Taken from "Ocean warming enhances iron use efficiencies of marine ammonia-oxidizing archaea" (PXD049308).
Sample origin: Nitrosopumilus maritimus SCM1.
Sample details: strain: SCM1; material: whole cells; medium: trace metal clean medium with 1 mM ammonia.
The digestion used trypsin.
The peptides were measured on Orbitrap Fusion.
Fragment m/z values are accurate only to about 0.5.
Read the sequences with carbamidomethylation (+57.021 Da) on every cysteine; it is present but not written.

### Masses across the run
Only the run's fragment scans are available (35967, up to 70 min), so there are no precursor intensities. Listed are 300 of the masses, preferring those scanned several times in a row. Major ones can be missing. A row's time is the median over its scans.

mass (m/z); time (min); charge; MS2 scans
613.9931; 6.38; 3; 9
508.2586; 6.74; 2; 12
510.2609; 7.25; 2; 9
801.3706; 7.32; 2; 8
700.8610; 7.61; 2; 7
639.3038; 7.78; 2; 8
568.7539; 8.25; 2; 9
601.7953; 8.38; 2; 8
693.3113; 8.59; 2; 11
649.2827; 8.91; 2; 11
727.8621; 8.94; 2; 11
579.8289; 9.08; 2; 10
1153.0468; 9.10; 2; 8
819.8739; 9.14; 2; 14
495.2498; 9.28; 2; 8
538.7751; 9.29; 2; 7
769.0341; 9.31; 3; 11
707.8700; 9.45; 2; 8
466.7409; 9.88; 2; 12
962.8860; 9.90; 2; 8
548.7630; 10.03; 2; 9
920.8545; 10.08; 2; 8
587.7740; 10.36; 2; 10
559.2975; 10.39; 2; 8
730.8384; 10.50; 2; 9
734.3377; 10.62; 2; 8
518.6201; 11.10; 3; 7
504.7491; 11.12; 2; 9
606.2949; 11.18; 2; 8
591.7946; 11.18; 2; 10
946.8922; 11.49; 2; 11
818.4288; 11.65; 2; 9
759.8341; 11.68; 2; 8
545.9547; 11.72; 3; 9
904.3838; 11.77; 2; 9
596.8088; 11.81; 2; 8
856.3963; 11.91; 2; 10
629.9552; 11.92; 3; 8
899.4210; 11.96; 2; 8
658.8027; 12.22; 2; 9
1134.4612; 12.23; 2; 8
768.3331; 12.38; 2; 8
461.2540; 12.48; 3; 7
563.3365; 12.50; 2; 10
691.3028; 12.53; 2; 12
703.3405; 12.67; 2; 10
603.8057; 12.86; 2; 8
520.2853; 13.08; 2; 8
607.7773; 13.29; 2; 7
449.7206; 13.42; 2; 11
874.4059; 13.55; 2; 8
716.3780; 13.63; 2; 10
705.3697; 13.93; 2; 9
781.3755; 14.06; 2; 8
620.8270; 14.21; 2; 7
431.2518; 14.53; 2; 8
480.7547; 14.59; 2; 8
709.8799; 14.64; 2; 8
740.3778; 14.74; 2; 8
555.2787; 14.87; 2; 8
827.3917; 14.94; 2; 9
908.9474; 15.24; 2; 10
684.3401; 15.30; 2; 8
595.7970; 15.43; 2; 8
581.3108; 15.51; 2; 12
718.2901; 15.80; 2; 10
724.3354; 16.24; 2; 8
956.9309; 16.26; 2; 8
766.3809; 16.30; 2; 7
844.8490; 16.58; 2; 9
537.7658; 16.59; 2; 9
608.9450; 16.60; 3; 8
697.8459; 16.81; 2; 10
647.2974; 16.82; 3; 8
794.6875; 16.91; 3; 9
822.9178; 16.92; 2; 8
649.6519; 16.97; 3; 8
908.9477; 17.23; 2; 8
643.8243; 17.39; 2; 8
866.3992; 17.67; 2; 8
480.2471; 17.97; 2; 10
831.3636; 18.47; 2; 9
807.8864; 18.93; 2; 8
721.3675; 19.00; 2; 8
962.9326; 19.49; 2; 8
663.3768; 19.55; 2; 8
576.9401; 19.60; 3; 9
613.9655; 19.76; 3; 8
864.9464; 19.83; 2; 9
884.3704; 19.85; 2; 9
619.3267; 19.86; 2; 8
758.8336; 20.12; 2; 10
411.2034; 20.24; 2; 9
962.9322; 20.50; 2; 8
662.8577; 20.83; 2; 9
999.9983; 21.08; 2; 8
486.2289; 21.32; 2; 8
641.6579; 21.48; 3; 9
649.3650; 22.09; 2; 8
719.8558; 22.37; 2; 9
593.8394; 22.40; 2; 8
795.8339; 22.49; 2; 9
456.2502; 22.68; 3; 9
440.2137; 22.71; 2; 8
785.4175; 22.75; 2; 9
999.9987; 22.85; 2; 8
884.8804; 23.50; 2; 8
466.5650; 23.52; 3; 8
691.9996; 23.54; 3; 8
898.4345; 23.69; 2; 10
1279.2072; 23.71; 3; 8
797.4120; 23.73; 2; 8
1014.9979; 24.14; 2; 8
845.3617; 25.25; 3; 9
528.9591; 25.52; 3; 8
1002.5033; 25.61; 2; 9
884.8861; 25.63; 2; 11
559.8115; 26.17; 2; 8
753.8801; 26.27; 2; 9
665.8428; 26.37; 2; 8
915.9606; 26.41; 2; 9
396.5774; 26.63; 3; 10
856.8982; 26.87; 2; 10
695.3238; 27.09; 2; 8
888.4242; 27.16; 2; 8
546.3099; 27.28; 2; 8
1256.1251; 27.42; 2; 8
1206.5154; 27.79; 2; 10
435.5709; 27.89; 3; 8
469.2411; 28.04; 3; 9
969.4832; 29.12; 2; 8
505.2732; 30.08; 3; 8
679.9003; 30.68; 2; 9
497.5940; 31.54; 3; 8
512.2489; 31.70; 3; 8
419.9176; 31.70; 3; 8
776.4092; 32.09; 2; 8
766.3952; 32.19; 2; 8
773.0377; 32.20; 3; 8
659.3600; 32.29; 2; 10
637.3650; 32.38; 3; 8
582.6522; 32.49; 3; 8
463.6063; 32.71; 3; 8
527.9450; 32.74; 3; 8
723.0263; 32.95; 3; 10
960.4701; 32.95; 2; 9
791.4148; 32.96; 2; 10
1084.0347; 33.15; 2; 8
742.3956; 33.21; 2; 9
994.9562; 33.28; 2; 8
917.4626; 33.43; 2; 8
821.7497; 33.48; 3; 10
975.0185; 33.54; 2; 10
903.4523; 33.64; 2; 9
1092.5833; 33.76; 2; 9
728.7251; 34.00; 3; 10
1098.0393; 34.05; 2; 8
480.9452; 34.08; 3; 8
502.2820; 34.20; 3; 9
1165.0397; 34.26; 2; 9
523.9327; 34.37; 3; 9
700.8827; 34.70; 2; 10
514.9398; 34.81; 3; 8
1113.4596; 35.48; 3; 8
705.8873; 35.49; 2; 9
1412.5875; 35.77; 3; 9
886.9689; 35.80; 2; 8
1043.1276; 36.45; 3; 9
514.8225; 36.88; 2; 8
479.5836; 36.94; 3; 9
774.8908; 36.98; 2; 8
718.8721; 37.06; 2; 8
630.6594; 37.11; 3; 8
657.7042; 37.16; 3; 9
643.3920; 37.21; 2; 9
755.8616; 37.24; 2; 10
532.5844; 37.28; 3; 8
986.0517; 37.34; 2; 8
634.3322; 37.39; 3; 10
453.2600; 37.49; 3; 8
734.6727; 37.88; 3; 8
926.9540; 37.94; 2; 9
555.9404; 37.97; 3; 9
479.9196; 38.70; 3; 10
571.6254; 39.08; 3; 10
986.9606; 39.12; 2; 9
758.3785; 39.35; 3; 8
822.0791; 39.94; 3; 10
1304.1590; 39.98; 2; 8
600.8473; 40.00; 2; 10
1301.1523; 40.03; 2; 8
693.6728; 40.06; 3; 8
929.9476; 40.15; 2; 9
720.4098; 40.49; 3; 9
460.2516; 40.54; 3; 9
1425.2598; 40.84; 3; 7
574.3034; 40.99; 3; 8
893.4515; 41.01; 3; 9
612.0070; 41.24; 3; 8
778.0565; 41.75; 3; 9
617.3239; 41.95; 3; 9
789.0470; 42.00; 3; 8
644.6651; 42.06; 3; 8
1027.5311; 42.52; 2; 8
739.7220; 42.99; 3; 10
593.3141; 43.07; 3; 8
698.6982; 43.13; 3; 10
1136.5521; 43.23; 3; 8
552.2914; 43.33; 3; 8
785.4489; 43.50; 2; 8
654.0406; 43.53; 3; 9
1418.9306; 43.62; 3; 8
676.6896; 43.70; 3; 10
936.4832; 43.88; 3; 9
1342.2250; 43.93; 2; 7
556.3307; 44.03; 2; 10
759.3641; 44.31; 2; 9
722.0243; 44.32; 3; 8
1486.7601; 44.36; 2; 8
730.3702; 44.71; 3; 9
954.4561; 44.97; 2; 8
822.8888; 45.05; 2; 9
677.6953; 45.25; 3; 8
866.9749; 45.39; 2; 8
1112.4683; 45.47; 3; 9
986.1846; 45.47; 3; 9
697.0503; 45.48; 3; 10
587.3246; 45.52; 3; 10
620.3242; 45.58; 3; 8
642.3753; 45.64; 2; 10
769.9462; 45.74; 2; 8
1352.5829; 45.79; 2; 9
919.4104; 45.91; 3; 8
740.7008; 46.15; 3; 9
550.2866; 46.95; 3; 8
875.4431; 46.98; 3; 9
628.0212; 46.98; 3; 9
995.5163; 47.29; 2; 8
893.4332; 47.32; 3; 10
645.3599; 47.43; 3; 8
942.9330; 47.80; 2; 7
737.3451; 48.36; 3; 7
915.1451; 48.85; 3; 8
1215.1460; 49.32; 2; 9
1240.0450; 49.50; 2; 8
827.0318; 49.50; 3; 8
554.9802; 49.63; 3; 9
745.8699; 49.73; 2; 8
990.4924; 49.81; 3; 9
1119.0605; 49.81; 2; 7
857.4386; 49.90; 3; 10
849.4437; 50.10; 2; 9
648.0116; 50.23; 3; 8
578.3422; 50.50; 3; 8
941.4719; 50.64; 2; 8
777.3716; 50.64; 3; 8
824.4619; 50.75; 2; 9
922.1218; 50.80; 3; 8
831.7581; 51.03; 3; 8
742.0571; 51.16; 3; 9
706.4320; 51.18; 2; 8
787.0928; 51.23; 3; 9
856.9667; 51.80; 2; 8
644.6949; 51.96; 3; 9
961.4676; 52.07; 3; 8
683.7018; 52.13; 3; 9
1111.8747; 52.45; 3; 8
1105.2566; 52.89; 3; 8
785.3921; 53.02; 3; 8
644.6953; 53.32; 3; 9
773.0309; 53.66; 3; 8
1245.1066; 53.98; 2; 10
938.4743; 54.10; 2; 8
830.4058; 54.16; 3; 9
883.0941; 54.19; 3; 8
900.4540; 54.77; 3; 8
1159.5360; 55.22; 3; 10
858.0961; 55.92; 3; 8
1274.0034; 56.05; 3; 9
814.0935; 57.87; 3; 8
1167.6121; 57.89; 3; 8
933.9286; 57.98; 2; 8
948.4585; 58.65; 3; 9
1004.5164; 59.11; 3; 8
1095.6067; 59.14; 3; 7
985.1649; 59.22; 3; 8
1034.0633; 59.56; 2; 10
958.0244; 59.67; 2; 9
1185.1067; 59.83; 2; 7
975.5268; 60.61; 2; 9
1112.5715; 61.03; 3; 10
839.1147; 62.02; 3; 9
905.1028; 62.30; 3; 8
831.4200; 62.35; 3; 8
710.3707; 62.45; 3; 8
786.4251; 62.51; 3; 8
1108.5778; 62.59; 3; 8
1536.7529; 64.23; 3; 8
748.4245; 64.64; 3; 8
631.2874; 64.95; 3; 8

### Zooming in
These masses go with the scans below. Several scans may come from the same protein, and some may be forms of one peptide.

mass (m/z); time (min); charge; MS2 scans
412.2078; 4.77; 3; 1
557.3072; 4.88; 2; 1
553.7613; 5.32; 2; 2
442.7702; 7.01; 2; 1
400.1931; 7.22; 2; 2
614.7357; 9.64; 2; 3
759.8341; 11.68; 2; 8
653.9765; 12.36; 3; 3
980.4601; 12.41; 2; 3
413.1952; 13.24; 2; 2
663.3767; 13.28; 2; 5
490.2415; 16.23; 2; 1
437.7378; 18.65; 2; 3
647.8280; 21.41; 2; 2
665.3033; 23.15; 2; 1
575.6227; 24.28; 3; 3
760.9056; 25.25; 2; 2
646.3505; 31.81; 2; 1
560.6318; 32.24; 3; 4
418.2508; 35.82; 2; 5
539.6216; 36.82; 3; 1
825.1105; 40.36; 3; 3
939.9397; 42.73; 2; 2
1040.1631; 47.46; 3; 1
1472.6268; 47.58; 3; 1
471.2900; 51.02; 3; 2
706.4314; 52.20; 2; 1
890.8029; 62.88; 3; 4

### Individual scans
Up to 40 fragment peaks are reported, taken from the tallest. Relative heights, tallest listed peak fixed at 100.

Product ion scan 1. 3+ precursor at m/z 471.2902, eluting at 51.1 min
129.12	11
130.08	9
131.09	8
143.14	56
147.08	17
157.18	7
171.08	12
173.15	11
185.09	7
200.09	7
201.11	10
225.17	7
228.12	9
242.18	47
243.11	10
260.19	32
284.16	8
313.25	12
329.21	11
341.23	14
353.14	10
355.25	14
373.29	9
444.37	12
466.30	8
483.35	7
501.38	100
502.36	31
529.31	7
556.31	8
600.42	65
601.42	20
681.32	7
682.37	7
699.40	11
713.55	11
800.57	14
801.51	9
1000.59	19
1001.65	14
Proposed sequence: GIIQAESLVGAILK
P(correct): 99%
Competing matches: nothing close
Explained peaks:
| m/z | ion |
|---|---|
| 501.38 | y5 |
| 600.42 | y6 |
| 143.14 | a2 |
| 242.18 | y2-18 |
| 260.19 | y2 |
| 502.36 | y5+i |
| 601.42 | y6+i |
| 1000.59 | y10 |
| 147.08 | y1 |
| 355.25 | y3-18 |
| 800.57 | y8 |
| 341.23 | b7-18(2+) |
| 1001.65 | y10+i |
| 171.08 | b2 |
| 444.37 | y4 |
| 713.55 | y7 |
| 699.40 | b7 |
| 129.12 | y1-18 |
| 373.29 | y3 |
| 801.51 | y8+i |
| 284.16 | b3 |
| 556.31 | y11-17(2+) or y11-18(2+) |
| 466.30 | b5-17 |
| 681.32 | b7-18 |

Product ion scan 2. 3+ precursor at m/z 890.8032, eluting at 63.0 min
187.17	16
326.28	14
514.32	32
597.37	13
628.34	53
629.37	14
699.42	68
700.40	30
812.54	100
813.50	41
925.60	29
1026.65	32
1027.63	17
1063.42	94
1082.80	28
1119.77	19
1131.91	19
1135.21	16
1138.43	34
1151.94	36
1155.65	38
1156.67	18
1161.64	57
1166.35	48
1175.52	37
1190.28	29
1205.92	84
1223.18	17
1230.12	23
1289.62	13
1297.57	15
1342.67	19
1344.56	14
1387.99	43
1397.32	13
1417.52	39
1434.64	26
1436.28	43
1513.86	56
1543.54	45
Proposed sequence: TLAESIMTESPELIETIIANPEIR
P(correct): 90%
Competing matches: nothing close
Explained peaks:
| m/z | ion |
|---|---|
| 812.54 | y7 |
| 1063.42 | b10 |
| 699.42 | y6 |
| 628.34 | y5 |
| 813.50 | y7+i |
| 1155.65 | y10 |
| 514.32 | y4 |
| 1026.65 | y9 |
| 700.40 | y6+i |
| 925.60 | y8 |
| 1119.77 | y20-18(2+) |
| 1156.67 | y10+i |
| 1027.63 | y9+i |
| 187.17 | a2 |
| 629.37 | y5+i |
| 597.37 | b6-18 |
| 1289.62 | b12 |

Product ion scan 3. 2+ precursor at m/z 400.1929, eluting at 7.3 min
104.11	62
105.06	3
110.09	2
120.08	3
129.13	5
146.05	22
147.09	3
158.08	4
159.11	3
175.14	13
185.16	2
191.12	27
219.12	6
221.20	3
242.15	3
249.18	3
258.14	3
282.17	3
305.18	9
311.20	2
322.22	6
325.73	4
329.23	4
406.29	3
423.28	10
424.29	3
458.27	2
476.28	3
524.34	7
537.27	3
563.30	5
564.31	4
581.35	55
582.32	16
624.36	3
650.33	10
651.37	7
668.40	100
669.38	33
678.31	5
Proposed sequence: MSGTTFR
P(correct): 99%
Competing matches: nothing close
Explained peaks:
| m/z | ion |
|---|---|
| 668.40 | y6 |
| 581.35 | y5 |
| 669.38 | y6+i |
| 191.12 | a2 |
| 582.32 | y5+i |
| 175.14 | y1 |
| 423.28 | y3 |
| 650.33 | y6-18 |
| 305.18 | y2-17 |
| 524.34 | y4 |
| 219.12 | b2 |
| 322.22 | y2 |
| 563.30 | y5-18 |
| 158.08 | y1-17 |
| 120.08 | imm F |
| 406.29 | y3-17 |
| 258.14 | b3-18 |
| 424.29 | y3+i |

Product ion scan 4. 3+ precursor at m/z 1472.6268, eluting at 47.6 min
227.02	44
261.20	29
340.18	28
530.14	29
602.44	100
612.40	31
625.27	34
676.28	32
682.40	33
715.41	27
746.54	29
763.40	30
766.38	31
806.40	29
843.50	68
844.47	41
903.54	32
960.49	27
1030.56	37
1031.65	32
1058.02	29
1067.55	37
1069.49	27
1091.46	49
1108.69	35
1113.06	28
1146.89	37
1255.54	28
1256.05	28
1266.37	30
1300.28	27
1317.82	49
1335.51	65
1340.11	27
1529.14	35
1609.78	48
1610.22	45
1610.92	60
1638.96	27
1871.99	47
Proposed sequence: no reliable match

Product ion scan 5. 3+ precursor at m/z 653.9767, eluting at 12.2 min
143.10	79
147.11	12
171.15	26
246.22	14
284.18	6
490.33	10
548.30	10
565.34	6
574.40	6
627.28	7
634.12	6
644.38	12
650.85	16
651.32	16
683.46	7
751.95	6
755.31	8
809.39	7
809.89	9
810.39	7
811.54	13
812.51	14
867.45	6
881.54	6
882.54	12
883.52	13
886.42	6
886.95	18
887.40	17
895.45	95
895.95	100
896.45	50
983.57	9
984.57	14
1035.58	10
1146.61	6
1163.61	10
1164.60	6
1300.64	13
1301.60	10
Proposed sequence: AVGDDTTHQNTTNDLMVK
P(correct): 99%
Competing matches: nothing close
Explained peaks:
| m/z | ion |
|---|---|
| 895.45 | y16(2+) |
| 143.10 | a2 |
| 171.15 | b2 |
| 650.85 | y11(2+) |
| 246.22 | y2 |
| 1300.64 | y11 |
| 147.11 | y1 |
| 1301.60 | y11+i |
| 1035.58 | y9 |
| 1163.61 | y10 |
| 490.33 | y4 |
| 809.39 | y14(2+) |
| 1164.60 | y10+i |
| 751.95 | y13(2+) |
| 1146.61 | y10-17 |
| 886.42 | y16-18(2+) |

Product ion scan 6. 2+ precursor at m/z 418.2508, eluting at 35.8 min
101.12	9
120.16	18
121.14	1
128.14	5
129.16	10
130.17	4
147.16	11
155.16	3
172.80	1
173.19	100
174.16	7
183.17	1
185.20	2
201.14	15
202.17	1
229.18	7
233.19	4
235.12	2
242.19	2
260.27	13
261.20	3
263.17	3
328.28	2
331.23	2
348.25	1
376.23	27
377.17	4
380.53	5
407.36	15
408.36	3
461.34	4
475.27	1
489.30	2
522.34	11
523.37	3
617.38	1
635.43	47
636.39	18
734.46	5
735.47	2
Proposed sequence: TVLDFLK
P(correct): 99%
Competing matches: nothing close
Explained peaks:
| m/z | ion |
|---|---|
| 173.19 | a2 |
| 635.43 | y5 |
| 636.39 | y5+i |
| 120.16 | imm F |
| 407.36 | y3 |
| 201.14 | b2 |
| 260.27 | y2 |
| 522.34 | y4 |
| 147.16 | y1 |
| 129.16 | y1-18 |
| 734.46 | y6 |
| 408.36 | y3+i |
| 523.37 | y4+i |
| 242.19 | y2-18 |
| 735.47 | y6+i |
| 183.17 | b2-18 |
| 617.38 | y5-18 |

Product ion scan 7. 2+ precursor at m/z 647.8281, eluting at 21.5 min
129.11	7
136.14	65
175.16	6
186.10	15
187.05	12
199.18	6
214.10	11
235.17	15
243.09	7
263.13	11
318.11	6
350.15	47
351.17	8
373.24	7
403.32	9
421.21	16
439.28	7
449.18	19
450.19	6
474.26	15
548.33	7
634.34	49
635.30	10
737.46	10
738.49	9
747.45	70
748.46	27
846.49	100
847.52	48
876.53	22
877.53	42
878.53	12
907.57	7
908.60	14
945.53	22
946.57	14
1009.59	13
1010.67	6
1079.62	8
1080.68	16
Proposed sequence: ADYVVLCTPTR
P(correct): 99%
Competing matches: nothing close
Explained peaks:
| m/z | ion |
|---|---|
| 846.49 | y7 |
| 747.45 | y6 |
| 136.14 | imm Y |
| 634.34 | y5 |
| 847.52 | y7+i |
| 350.15 | b3 |
| 748.46 | y6+i |
| 945.53 | y8 |
| 449.18 | b4 |
| 421.21 | a4 |
| 474.26 | y4 |
| 946.57 | y8+i |
| 187.05 | b2 |
| 635.30 | y5+i |
| 351.17 | b3+i |
| 373.24 | y3 |
| 548.33 | b5 |
| 450.19 | b4+i |
| 175.16 | y1 |

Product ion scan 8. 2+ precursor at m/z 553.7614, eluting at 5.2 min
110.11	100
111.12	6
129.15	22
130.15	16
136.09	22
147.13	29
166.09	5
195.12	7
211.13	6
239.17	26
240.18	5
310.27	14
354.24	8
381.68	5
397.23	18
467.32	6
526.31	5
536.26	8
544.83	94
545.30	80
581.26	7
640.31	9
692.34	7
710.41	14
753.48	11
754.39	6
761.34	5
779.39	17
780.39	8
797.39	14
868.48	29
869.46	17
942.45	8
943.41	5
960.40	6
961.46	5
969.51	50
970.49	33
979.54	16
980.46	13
Proposed sequence: HTDINESYK
P(correct): 99%
Competing matches: nothing close
Explained peaks:
| m/z | ion |
|---|---|
| 544.83 | p-18(2+) |
| 969.51 | y8 |
| 970.49 | y8+i |
| 868.48 | y7 |
| 147.13 | y1 |
| 239.17 | b2 |
| 129.15 | y1-18 |
| 136.09 | imm Y |
| 397.23 | y3 |
| 869.46 | y7+i |
| 779.39 | b7-18 |
| 710.41 | b6 |
| 310.27 | y2 |
| 797.39 | b7 |
| 753.48 | y6 |
| 640.31 | y5 |
| 942.45 | b8-18 |
| 354.24 | b3 |
| 692.34 | b6-18 |
| 581.26 | b5 |
| 211.13 | a2 |
| 960.40 | b8 |
| 467.32 | b4 |
| 754.39 | y6+i |
| 526.31 | y4 |

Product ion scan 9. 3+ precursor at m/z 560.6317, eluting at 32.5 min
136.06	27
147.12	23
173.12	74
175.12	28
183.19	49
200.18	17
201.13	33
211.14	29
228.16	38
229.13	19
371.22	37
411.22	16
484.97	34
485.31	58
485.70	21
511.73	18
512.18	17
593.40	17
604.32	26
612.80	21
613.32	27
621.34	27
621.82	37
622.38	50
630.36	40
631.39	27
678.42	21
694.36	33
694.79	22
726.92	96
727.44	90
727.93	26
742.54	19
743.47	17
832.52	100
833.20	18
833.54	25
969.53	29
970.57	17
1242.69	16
Proposed sequence: INPICIHPMFGPGVK
P(correct): 99%
Competing matches: nothing close
Explained peaks:
| m/z | ion |
|---|---|
| 832.52 | y8 |
| 726.92 | y13(2+) |
| 485.31 | y9(2+) |
| 228.16 | b2 |
| 621.82 | y11(2+) |
| 201.13 | y4(2+) |
| 694.36 | b6-17 |
| 969.53 | y9 |
| 211.14 | b2-17 |
| 604.32 | y6 |
| 147.12 | y1 |
| 678.42 | y12(2+) |
| 612.80 | b10(2+) or y11-18(2+) |
| 970.57 | y9+i |
| 200.18 | a2 |
| 1242.69 | y11 |

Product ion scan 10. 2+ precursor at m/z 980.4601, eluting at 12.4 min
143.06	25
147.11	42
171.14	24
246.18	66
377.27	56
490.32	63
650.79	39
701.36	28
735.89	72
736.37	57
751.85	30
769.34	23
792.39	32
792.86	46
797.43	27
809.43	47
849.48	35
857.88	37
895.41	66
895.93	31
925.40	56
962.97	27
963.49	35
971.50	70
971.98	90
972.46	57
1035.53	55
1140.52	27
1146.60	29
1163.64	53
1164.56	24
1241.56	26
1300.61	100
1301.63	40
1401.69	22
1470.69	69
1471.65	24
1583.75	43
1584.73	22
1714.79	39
Same neutral mass as scan 5, at another charge and at about the same time. Recurring here: that scan's y4, y9, y10, y11, y11(2+), y13(2+), y14(2+) and y16(2+).
Proposed sequence: AVGDDTTHQNTTNDLMVK
P(correct): 99%
Competing matches: nothing close
Explained peaks:
| m/z | ion |
|---|---|
| 1300.61 | y11 |
| 735.89 | b14(2+) |
| 971.50 | p-18(2+) |
| 1470.69 | b14 |
| 895.41 | y16(2+) |
| 246.18 | y2 |
| 490.32 | y4 |
| 377.27 | y3 |
| 925.40 | b9 |
| 1035.53 | y9 |
| 1163.64 | y10 |
| 809.43 | y14(2+) |
| 1583.75 | b15 |
| 147.11 | y1 |
| 1301.63 | y11+i |
| 650.79 | y11(2+) |
| 1714.79 | b16 |
| 857.88 | b16(2+) or y15-18(2+) |
| 792.39 | b15(2+) |
| 751.85 | y13(2+) |
| 1146.60 | y10-17 |
| 701.36 | y6-18 or y12(2+) |
| 1140.52 | b11 |
| 797.43 | b8 |
| 1241.56 | b12 |
| 143.06 | a2 |
| 1164.56 | y10+i |
| 171.14 | b2 |
| 1471.65 | b14+i |
| 769.34 | a8 |
| 1401.69 | y12 |
| 1584.73 | b15+i |

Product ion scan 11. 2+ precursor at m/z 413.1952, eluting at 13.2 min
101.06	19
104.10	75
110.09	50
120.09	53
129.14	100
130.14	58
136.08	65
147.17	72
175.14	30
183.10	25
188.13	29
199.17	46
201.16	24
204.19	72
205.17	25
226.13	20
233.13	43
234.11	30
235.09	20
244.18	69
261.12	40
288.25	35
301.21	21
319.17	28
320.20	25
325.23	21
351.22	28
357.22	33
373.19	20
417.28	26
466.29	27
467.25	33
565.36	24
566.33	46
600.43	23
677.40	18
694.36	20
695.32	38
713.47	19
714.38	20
Proposed sequence: MEVFDGK
P(correct): 99%
Competing matches: nothing close
Explained peaks:
| m/z | ion |
|---|---|
| 129.14 | y1-18 |
| 204.19 | y2 |
| 147.17 | y1 |
| 120.09 | imm F |
| 233.13 | a2 |
| 261.12 | b2 |
| 319.17 | y3 |
| 466.29 | y4 |
| 565.36 | y5 |
| 301.21 | y3-18 |
| 694.36 | y6 |
| 677.40 | y6-17 |

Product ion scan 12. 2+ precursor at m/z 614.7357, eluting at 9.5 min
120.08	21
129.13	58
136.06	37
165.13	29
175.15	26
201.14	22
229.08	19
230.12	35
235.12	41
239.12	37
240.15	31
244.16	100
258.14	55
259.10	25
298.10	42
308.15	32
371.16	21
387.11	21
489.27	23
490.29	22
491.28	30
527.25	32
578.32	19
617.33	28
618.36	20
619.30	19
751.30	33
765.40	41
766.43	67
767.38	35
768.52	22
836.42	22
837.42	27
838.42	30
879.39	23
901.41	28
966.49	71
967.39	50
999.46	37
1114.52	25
Proposed sequence: FCPECGTTQE
P(correct): 60%
Competing matches: nothing close
Explained peaks:
| m/z | ion |
|---|---|
| 751.30 | b6 |
| 308.15 | b2 |
| 387.11 | b3-18 |

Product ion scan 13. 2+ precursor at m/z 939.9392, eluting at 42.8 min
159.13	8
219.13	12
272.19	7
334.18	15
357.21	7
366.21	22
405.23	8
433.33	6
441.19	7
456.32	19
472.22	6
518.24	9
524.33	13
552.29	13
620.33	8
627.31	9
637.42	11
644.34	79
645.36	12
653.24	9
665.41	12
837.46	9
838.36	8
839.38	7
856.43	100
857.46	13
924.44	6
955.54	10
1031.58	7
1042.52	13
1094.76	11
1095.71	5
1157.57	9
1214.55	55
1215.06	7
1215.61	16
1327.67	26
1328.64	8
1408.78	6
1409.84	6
Proposed sequence: FAFWLGDSVPDPNNDGK
P(correct): 99%
Competing matches: nothing close
Explained peaks:
| m/z | ion |
|---|---|
| 856.43 | y8 |
| 644.34 | y6 |
| 1214.55 | y12 |
| 1327.67 | y13 |
| 366.21 | b3 |
| 524.33 | a4 |
| 552.29 | b4 |
| 1042.52 | y10 |
| 857.46 | y8+i |
| 219.13 | b2 |
| 645.36 | y6+i |
| 665.41 | b5 |
| 637.42 | a5 |
| 955.54 | y9 |
| 627.31 | y6-17 |
| 1157.57 | y11 |
| 837.46 | b7 |
| 159.13 | imm W |
| 1328.64 | y13+i |
| 433.33 | y4 |
| 924.44 | b8 |

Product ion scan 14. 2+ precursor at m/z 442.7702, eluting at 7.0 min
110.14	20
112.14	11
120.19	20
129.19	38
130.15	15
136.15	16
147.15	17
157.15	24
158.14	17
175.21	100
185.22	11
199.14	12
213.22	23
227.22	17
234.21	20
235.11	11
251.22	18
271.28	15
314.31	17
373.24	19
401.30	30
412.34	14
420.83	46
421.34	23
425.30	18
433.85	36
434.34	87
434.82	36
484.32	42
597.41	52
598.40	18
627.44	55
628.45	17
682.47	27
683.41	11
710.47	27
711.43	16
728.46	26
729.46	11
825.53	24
Proposed sequence: RTPEIIR
P(correct): 99%
Competing matches: nothing close
Explained peaks:
| m/z | ion |
|---|---|
| 175.21 | y1 |
| 627.44 | y5 |
| 597.41 | b5 |
| 484.32 | b4 |
| 129.19 | a1 |
| 433.85 | p-18(2+) |
| 401.30 | y3 |
| 682.47 | a6 |
| 710.47 | b6 |
| 728.46 | y6 |
| 157.15 | y1-18 |
| 598.40 | b5+i |
| 628.45 | y5+i |
| 314.31 | y5(2+) |
| 271.28 | y2-17 |
| 729.46 | y6+i |

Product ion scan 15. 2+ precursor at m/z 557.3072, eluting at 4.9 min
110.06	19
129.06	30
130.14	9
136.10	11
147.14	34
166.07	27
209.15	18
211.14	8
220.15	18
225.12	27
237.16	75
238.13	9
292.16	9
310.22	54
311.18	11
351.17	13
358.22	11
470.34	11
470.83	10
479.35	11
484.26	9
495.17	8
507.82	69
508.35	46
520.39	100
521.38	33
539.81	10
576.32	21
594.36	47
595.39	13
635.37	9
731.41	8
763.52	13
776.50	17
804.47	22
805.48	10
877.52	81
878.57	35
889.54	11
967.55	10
Proposed sequence: VHNKDPIYK
P(correct): 99%
Competing matches: nothing close
Explained peaks:
| m/z | ion |
|---|---|
| 520.39 | y4 |
| 877.52 | y7 |
| 237.16 | b2 |
| 507.82 | y8(2+) |
| 310.22 | y2 |
| 594.36 | b5 |
| 878.57 | y7+i |
| 147.14 | y1 |
| 521.38 | y4+i |
| 129.06 | y1-18 |
| 804.47 | b7 |
| 576.32 | b5-18 |
| 110.06 | imm H |
| 209.15 | a2 |
| 220.15 | b2-17 |
| 776.50 | a7 |
| 351.17 | b3 |
| 595.39 | b5+i |
| 763.52 | y6 |
| 136.10 | imm Y |
| 479.35 | b4 |
| 805.48 | b7+i |
| 967.55 | b8 |
| 635.37 | y5 |
| 484.26 | b8(2+) |
| 292.16 | y2-18 |

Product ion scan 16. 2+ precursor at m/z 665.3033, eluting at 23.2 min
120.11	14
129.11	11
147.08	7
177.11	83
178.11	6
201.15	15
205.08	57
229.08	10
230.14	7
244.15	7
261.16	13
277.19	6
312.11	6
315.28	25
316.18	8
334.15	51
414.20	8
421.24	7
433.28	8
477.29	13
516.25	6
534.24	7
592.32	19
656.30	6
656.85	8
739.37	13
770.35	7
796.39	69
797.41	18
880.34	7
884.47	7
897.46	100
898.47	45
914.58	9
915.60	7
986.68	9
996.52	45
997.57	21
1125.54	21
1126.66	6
Proposed sequence: GFEVTGFDSENK
P(correct): 99%
Competing matches: nothing close
Explained peaks:
| m/z | ion |
|---|---|
| 897.46 | y8 |
| 177.11 | a2 |
| 796.39 | y7 |
| 205.08 | b2 |
| 334.15 | b3 |
| 996.52 | y9 |
| 898.47 | y8+i |
| 1125.54 | y10 |
| 997.57 | y9+i |
| 592.32 | y5 |
| 797.41 | y7+i |
| 120.11 | imm F |
| 739.37 | y6 |
| 477.29 | y4 |
| 261.16 | y2 |
| 129.11 | y1-18 |
| 433.28 | b4 |
| 880.34 | y8-17 |
| 147.08 | y1 |
| 244.15 | y2-17 |
| 534.24 | b5 |
| 1126.66 | y10+i |
| 516.25 | b5-18 |
| 656.30 | p-18(2+) |

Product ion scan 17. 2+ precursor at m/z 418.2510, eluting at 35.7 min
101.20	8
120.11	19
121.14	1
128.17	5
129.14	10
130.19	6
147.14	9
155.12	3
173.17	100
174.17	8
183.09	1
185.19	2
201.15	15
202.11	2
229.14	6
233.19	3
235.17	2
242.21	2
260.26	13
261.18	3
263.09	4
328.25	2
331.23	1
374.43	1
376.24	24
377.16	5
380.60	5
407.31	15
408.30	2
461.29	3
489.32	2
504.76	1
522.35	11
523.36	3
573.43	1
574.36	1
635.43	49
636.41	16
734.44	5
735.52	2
Same precursor as scan 6 and at about the same time. The peaks in common include that scan's b2, y1, y2, y3, y4, y5 and y6.
Proposed sequence: TVLDFLK
P(correct): 99%
Competing matches: nothing close
Explained peaks:
| m/z | ion |
|---|---|
| 173.17 | a2 |
| 635.43 | y5 |
| 120.11 | imm F |
| 636.41 | y5+i |
| 407.31 | y3 |
| 201.15 | b2 |
| 260.26 | y2 |
| 522.35 | y4 |
| 129.14 | y1-18 |
| 147.14 | y1 |
| 734.44 | y6 |
| 523.36 | y4+i |
| 408.30 | y3+i |
| 735.52 | y6+i |
| 242.21 | y2-18 |

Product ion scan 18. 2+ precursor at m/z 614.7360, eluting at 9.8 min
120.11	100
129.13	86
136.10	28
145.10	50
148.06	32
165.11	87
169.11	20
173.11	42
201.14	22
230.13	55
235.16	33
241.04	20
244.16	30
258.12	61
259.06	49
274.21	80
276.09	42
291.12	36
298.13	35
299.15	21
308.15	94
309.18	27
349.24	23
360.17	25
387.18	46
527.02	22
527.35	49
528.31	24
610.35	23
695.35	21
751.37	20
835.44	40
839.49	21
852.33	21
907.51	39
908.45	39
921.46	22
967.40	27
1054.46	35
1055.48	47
Proposed sequence: FCPECGTTQE
P(correct): 99%
Competing matches: nothing close
Explained peaks:
| m/z | ion |
|---|---|
| 308.15 | b2 |
| 387.18 | b3-18 |
| 276.09 | y2 |
| 148.06 | y1 |
| 360.17 | y3-17 |
| 921.46 | y8 |
| 852.33 | b7 |
| 695.35 | y6 |
| 751.37 | b6 |

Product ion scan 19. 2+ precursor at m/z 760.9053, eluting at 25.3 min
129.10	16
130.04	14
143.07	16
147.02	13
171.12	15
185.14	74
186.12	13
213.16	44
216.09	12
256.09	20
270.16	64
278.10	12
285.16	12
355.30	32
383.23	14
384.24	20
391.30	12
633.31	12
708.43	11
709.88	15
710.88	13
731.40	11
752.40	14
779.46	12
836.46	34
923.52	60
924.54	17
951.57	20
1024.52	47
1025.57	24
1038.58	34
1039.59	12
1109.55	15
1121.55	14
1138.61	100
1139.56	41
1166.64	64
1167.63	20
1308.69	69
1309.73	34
Proposed sequence: IVGINTSGASTELMK
P(correct): 99%
Competing matches: nothing close
Explained peaks:
| m/z | ion |
|---|---|
| 1138.61 | y11 |
| 185.14 | a2 |
| 1308.69 | y13 |
| 270.16 | b3 |
| 923.52 | y9 |
| 1024.52 | y10 |
| 213.16 | b2 |
| 1139.56 | y11+i |
| 836.46 | y8 |
| 1309.73 | y13+i |
| 355.30 | a4 |
| 1025.57 | y10+i |
| 924.54 | y9+i |
| 129.10 | y1-18 |
| 383.23 | b4 |
| 1121.55 | y11-17 |
| 147.02 | y1 |
| 391.30 | y3 |
| 278.10 | y2 |
| 779.46 | y7 |
| 708.43 | y6 |

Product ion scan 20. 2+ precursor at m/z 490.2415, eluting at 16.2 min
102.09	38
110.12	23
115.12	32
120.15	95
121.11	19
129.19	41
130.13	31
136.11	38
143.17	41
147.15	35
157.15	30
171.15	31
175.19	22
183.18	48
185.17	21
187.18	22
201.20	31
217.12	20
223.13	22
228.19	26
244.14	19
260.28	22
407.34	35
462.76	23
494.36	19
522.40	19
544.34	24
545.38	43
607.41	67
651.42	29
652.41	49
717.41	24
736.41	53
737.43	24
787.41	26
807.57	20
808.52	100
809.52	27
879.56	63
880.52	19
Proposed sequence: GGEEAEFLK
P(correct): 99%
Competing matches: nothing close
Explained peaks:
| m/z | ion |
|---|---|
| 120.15 | imm F |
| 607.41 | y5 |
| 736.41 | y6 |
| 129.19 | y1-18 |
| 147.15 | y1 |
| 407.34 | y3 |
| 115.12 | b2 |
| 737.43 | y6+i |
| 260.28 | y2 |
| 244.14 | b3 |

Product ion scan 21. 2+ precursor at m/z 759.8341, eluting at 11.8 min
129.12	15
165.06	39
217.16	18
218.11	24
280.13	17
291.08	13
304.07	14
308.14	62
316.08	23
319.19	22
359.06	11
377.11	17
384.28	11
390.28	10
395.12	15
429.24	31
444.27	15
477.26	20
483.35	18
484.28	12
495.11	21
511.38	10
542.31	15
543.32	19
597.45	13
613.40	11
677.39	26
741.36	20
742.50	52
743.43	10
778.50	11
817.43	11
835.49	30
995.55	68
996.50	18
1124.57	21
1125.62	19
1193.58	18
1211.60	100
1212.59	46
Proposed sequence: FCSECGTSLSATAK
P(correct): 99%
Competing matches: nothing close
Explained peaks:
| m/z | ion |
|---|---|
| 1211.60 | y12 |
| 995.55 | y10 |
| 308.14 | b2 |
| 1212.59 | y12+i |
| 835.49 | y9 |
| 677.39 | y7 |
| 218.11 | y2 |
| 319.19 | y3 |
| 1124.57 | y11 |
| 477.26 | y5 |
| 741.36 | b6 |
| 996.50 | y10+i |
| 1193.58 | y12-18 |
| 377.11 | b3-18 |
| 280.13 | a2 |
| 129.12 | y1-18 |
| 395.12 | b3 |
| 597.45 | y12-18(2+) |
| 291.08 | b2-17 |
| 817.43 | y9-18 |
| 778.50 | y8 |
| 390.28 | y4 |

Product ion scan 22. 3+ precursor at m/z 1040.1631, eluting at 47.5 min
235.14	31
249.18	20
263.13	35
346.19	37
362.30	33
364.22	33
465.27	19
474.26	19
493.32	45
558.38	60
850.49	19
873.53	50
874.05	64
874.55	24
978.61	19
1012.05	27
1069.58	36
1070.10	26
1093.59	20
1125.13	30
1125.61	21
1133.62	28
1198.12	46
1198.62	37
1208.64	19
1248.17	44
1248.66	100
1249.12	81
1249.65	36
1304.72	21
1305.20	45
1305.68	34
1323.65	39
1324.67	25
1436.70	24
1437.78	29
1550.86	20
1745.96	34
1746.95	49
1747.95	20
Proposed sequence: MMTFLTEQDFEPVLIDDDKYEPSGAVK
P(correct): 90%
Competing matches: nothing close
Explained peaks:
| m/z | ion |
|---|---|
| 558.38 | y6 |
| 873.53 | y16(2+) |
| 493.32 | b4-18 |
| 1248.17 | y22(2+) |
| 1323.65 | y12 |
| 346.19 | b3-18 |
| 263.13 | b2 |
| 1745.96 | y16 |
| 1305.68 | y12-18 |
| 364.22 | b3 |
| 235.14 | a2 |
| 1324.67 | y12+i |
| 1436.70 | y13 |
| 1304.72 | y23(2+) |
| 1093.59 | y10 |
| 978.61 | y9 |
| 1208.64 | y11 |
| 850.49 | y8 |

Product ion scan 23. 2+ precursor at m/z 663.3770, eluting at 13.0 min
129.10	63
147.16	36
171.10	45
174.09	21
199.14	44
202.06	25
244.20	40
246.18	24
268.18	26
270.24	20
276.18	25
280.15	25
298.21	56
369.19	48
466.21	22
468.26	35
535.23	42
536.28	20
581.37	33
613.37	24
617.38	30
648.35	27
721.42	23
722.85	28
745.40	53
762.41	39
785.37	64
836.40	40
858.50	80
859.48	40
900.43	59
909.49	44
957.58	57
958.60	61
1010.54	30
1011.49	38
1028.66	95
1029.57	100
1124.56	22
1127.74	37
Proposed sequence: TPVAVIQNGTTPK
P(correct): 99%
Competing matches: nothing close
Explained peaks:
| m/z | ion |
|---|---|
| 1028.66 | y10 |
| 858.50 | y8 |
| 129.10 | y1-18 |
| 957.58 | y9 |
| 298.21 | b3 |
| 745.40 | y7 |
| 369.19 | b4 |
| 171.10 | a2 |
| 199.14 | b2 |
| 859.48 | y8+i |
| 244.20 | y2 |
| 1127.74 | y11 |
| 147.16 | y1 |
| 468.26 | b5 |
| 581.37 | b6 |
| 617.38 | y6 |
| 1010.54 | y10-18 |
| 280.15 | b3-18 |
| 270.24 | a3 |

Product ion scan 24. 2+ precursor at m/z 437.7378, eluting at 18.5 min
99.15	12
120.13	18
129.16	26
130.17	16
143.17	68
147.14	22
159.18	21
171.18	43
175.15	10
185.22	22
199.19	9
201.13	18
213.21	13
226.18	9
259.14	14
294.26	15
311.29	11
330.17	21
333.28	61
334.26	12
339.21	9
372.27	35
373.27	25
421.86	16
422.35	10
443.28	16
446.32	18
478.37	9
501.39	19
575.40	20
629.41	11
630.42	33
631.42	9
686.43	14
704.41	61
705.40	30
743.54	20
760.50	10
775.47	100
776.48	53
Proposed sequence: VAEELWK
P(correct): 99%
Competing matches: nothing close
Explained peaks:
| m/z | ion |
|---|---|
| 775.47 | y6 |
| 143.17 | a2 |
| 704.41 | y5 |
| 333.28 | y2 |
| 776.48 | y6+i |
| 171.18 | b2 |
| 705.40 | y5+i |
| 129.16 | y1-18 |
| 147.14 | y1 |
| 159.18 | imm W |
| 575.40 | y4 |
| 446.32 | y3 |
| 686.43 | y5-18 |

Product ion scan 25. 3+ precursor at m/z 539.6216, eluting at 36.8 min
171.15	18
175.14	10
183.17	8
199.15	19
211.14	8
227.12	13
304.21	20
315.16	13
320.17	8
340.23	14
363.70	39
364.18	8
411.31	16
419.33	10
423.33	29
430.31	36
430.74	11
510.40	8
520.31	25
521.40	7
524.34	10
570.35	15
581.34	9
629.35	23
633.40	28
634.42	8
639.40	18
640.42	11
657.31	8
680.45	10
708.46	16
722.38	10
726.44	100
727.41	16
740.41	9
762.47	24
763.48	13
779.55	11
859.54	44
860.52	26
Proposed sequence: HTLAFSTPELTLMR
P(correct): 99%
Competing matches: nothing close
Explained peaks:
| m/z | ion |
|---|---|
| 859.54 | y7 |
| 430.31 | y7(2+) |
| 423.33 | b4 |
| 633.40 | y5 |
| 860.52 | y7+i |
| 520.31 | y4 |
| 762.47 | y6 |
| 629.35 | a6 |
| 639.40 | b6-18 |
| 570.35 | b5 |
| 763.48 | y6+i |
| 524.34 | y9(2+) |
| 419.33 | y3 |
| 175.14 | y1 |
| 740.41 | y13(2+) or b7-18 |
| 211.14 | a2 |
| 657.31 | b6 |
| 320.17 | b6-18(2+) |
| 634.42 | y5+i |
| 521.40 | y4+i |

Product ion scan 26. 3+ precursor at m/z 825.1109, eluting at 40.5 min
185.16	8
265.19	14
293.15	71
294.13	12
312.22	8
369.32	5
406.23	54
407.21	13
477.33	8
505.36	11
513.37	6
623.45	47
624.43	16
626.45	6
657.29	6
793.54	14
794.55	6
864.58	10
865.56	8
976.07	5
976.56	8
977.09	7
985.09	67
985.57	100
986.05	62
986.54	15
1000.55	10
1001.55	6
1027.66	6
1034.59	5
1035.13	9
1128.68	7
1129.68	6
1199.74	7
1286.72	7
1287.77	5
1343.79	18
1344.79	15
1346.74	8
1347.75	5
Proposed sequence: YEIVPGITSGIGSATYAGIPLTHR
P(correct): 99%
Competing matches: nothing close
Explained peaks:
| m/z | ion |
|---|---|
| 293.15 | b2 |
| 985.09 | y20(2+) |
| 406.23 | b3 |
| 623.45 | y5 |
| 1343.79 | y13 |
| 624.43 | y5+i |
| 1344.79 | y13+i |
| 265.19 | a2 |
| 793.54 | y7 |
| 407.21 | b3+i |
| 505.36 | b4 |
| 1000.55 | b10-17 |
| 864.58 | y8 |
| 477.33 | a4 |
| 312.22 | y2 |
| 1199.74 | y11 |
| 1286.72 | y12 |
| 1128.68 | y10 |
| 1027.66 | y9 |
| 657.29 | y20(3+) |
| 1129.68 | y10+i |
| 794.55 | y7+i |
| 1001.55 | b10-17+i |
| 976.07 | y20-18(2+) |
| 1034.59 | y21(2+) |
| 1287.77 | y12+i |

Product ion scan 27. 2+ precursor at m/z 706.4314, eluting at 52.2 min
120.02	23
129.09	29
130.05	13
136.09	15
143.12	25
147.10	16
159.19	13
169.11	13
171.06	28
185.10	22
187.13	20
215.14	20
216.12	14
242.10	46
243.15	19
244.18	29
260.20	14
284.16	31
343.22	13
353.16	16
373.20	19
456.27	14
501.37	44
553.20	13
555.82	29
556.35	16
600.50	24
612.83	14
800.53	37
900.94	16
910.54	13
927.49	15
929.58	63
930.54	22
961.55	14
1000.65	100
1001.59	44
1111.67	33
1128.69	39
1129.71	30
Same neutral mass as scan 1, in a different charge state. Shared peaks include scan 1's b3, y1, y2, y3, y5, y6, y8 and y10.
Proposed sequence: GIIQAESLVGAILK
P(correct): 99%
Competing matches: nothing close
Explained peaks:
| m/z | ion |
|---|---|
| 1000.65 | y10 |
| 929.58 | y9 |
| 242.10 | y2-18 |
| 1001.59 | y10+i |
| 501.37 | y5 |
| 1128.69 | y11 |
| 800.53 | y8 |
| 1111.67 | y11-17 |
| 284.16 | b3 |
| 1129.71 | y11+i |
| 129.09 | y1-18 |
| 555.82 | y11-18(2+) |
| 171.06 | b2 |
| 143.12 | a2 |
| 600.50 | y6 |
| 930.54 | y9+i |
| 373.20 | y3 |
| 147.10 | y1 |
| 260.20 | y2 |

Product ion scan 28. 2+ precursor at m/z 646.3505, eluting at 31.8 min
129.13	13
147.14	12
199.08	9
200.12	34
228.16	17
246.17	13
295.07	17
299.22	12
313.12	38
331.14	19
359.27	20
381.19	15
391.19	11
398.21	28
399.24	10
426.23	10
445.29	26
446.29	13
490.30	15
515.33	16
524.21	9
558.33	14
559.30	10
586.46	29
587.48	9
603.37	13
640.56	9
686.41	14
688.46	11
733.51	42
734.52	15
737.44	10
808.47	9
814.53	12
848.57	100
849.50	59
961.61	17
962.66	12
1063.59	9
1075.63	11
Proposed sequence: ESNIDFAGVIVK
P(correct): 99%
Competing matches: nothing close
Explained peaks:
| m/z | ion |
|---|---|
| 848.57 | y8 |
| 849.50 | y8+i |
| 733.51 | y7 |
| 313.12 | b3-18 |
| 586.46 | y6 |
| 359.27 | y3 |
| 331.14 | b3 |
| 228.16 | y2-18 |
| 961.61 | y9 |
| 515.33 | y5 |
| 734.52 | y7+i |
| 129.13 | y1-18 |
| 246.17 | y2 |
| 147.14 | y1 |
| 962.66 | y9+i |
| 1075.63 | y10 |
| 426.23 | b4-18 |
| 559.30 | b5 |
| 587.48 | y6+i |
| 199.08 | b2-18 |

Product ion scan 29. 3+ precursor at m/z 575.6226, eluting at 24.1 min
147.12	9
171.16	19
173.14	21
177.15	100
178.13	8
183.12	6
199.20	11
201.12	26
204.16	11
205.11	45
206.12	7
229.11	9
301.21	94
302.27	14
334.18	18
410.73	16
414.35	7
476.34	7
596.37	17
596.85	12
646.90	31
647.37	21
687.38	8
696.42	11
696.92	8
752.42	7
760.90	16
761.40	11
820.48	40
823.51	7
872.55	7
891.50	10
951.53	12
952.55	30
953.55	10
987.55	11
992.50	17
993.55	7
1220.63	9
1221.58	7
Relative to scan 16, the neutral mass is about 395.25 Da heavier. Recurring here: scan 16's b2, b3 and y1. Moved by the same mass: scan 16's y4 to 872.55 (y8 here), y5 to 987.55 (y9 here).
Proposed sequence: GFEVTGFDSENKIPGK
P(correct): 99%
Competing matches: nothing close
Explained peaks:
| m/z | ion |
|---|---|
| 177.15 | a2 |
| 301.21 | y3 |
| 205.11 | b2 |
| 646.90 | y12(2+) |
| 334.18 | b3 |
| 596.37 | y11(2+) |
| 760.90 | y14(2+) |
| 204.16 | y2 |
| 987.55 | y9 |
| 696.42 | y13(2+) |
| 147.12 | y1 |
| 687.38 | y13-18(2+) |
| 872.55 | y8 |
| 414.35 | y4 |

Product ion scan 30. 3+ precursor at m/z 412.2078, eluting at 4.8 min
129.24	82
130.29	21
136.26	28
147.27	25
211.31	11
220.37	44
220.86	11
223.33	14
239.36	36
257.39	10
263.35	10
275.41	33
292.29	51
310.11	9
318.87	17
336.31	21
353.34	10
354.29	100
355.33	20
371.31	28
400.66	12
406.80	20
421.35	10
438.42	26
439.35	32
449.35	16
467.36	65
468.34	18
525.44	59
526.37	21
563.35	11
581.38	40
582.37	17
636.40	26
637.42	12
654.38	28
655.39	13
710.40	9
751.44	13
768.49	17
Compared with scan 8, the neutral mass is about 128.09 Da heavier. The peaks in common include that scan's b2, b3, b4, b5, b6 and y1. Shifted by that mass: that scan's y2 to 438.42 (y3 here), y3 to 525.44 (y4 here), y4 to 654.38 (y5 here), y5 to 768.49 (y6 here).
Proposed sequence: HTDINESYKK
P(correct): 99%
Competing matches: nothing close
Explained peaks:
| m/z | ion |
|---|---|
| 354.29 | b3 |
| 129.24 | y1-18 |
| 467.36 | b4 |
| 525.44 | y4 |
| 581.38 | b5 |
| 239.36 | b2 |
| 275.41 | y2 |
| 439.35 | a4 |
| 136.26 | imm Y |
| 654.38 | y5 |
| 438.42 | y3 |
| 147.27 | y1 |
| 336.31 | b3-18 |
| 526.37 | y4+i |
| 355.33 | b3+i |
| 468.34 | b4+i |
| 768.49 | y6 |
| 582.37 | b5+i |
| 449.35 | b4-18 |
| 655.39 | y5+i |
| 211.31 | a2 |
| 563.35 | b5-18 |
| 421.35 | y3-17 |
| 263.35 | y4(2+) |
| 710.40 | b6 |

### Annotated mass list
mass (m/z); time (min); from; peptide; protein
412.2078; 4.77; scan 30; HTDINESYKK; Prephenate dehydrogenase (A9A228)
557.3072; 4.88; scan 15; VHNKDPIYK; Inositol-phosphate phosphatase (A9A336)
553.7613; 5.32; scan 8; HTDINESYK; Prephenate dehydrogenase (A9A228)
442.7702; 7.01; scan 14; RTPEIIR; Prephenate dehydrogenase (A9A228)
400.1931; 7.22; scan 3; MSGTTFR; Prephenate dehydrogenase (A9A228)
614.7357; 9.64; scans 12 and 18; FCPECGTTQE; Zinc-ribbon domain-containing protein (A9A2X9)
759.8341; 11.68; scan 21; FCSECGTSLSATAK; Zinc-ribbon domain-containing protein (A9A2X9)
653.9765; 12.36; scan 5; AVGDDTTHQNTTNDLMVK; uroporphyrinogen-III C-methyltransferase (A9A1A2)
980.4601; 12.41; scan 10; AVGDDTTHQNTTNDLMVK; uroporphyrinogen-III C-methyltransferase (A9A1A2)
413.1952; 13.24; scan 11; MEVFDGK; Zinc-ribbon domain-containing protein (A9A2X9)
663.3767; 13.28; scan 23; TPVAVIQNGTTPK; uroporphyrinogen-III C-methyltransferase (A9A1A2)
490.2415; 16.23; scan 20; GGEEAEFLK; uroporphyrinogen-III C-methyltransferase (A9A1A2)
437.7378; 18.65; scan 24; VAEELWK; Prephenate dehydrogenase (A9A228)
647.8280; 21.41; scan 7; ADYVVLCTPTR; Prephenate dehydrogenase (A9A228)
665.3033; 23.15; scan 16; GFEVTGFDSENK; Prephenate dehydrogenase (A9A228)
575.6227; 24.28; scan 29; GFEVTGFDSENKIPGK; Prephenate dehydrogenase (A9A228)
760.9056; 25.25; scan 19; IVGINTSGASTELMK; Inositol-phosphate phosphatase (A9A336)
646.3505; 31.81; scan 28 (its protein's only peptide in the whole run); ESNIDFAGVIVK; rpo11 (rests on one peptide)
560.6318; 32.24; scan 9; INPICIHPMFGPGVK; Prephenate dehydrogenase (A9A228)
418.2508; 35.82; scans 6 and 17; TVLDFLK; Inositol-phosphate phosphatase (A9A336)
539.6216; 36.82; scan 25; HTLAFSTPELTLMR; Zinc-ribbon domain-containing protein (A9A2X9)
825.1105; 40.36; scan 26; YEIVPGITSGIGSATYAGIPLTHR; uroporphyrinogen-III C-methyltransferase (A9A1A2)
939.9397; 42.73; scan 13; FAFWLGDSVPDPNNDGK; Zinc-ribbon domain-containing protein (A9A2X9)
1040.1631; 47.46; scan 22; MMTFLTEQDFEPVLIDDDKYEPSGAVK; Zinc-ribbon domain-containing protein (A9A2X9)
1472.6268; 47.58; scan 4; unassigned; -
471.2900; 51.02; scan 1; GIIQAESLVGAILK; Prephenate dehydrogenase (A9A228)
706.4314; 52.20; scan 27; GIIQAESLVGAILK; Prephenate dehydrogenase (A9A228)
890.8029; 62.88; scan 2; TLAESIMTESPELIETIIANPEIR; Prephenate dehydrogenase (A9A228)

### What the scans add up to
- Scans 1, 2, 3, 7, 8, 9, 14, 16, 24, 27, 29 and 30: 11 peptides of Prephenate dehydrogenase (Nmar_0545, A9A228). These scans cover residues 25-72, 105-119, 192-198, 202-225, 227-233 and 264-273 of its 283 residues.
- Scans 5, 10, 20, 23 and 26: 4 peptides of uroporphyrinogen-III C-methyltransferase (Nmar_0492, A9A1A2). These scans cover residues 58-75, 97-105, 111-134 and 193-205 of its 246 residues.
- Scans 6, 15, 17 and 19: 3 peptides of Inositol-phosphate phosphatase (Nmar_0268, A9A336). These scans cover residues 50-56 and 146-169 of its 266 residues.
- Scans 11, 13, 18, 21, 22 and 25: 6 peptides of Zinc-ribbon domain-containing protein (Nmar_0211, A9A2X9). These scans cover residues 1-7, 17-47, 52-78 and 96-119 of its 119 residues. Scan 12 may belong here too.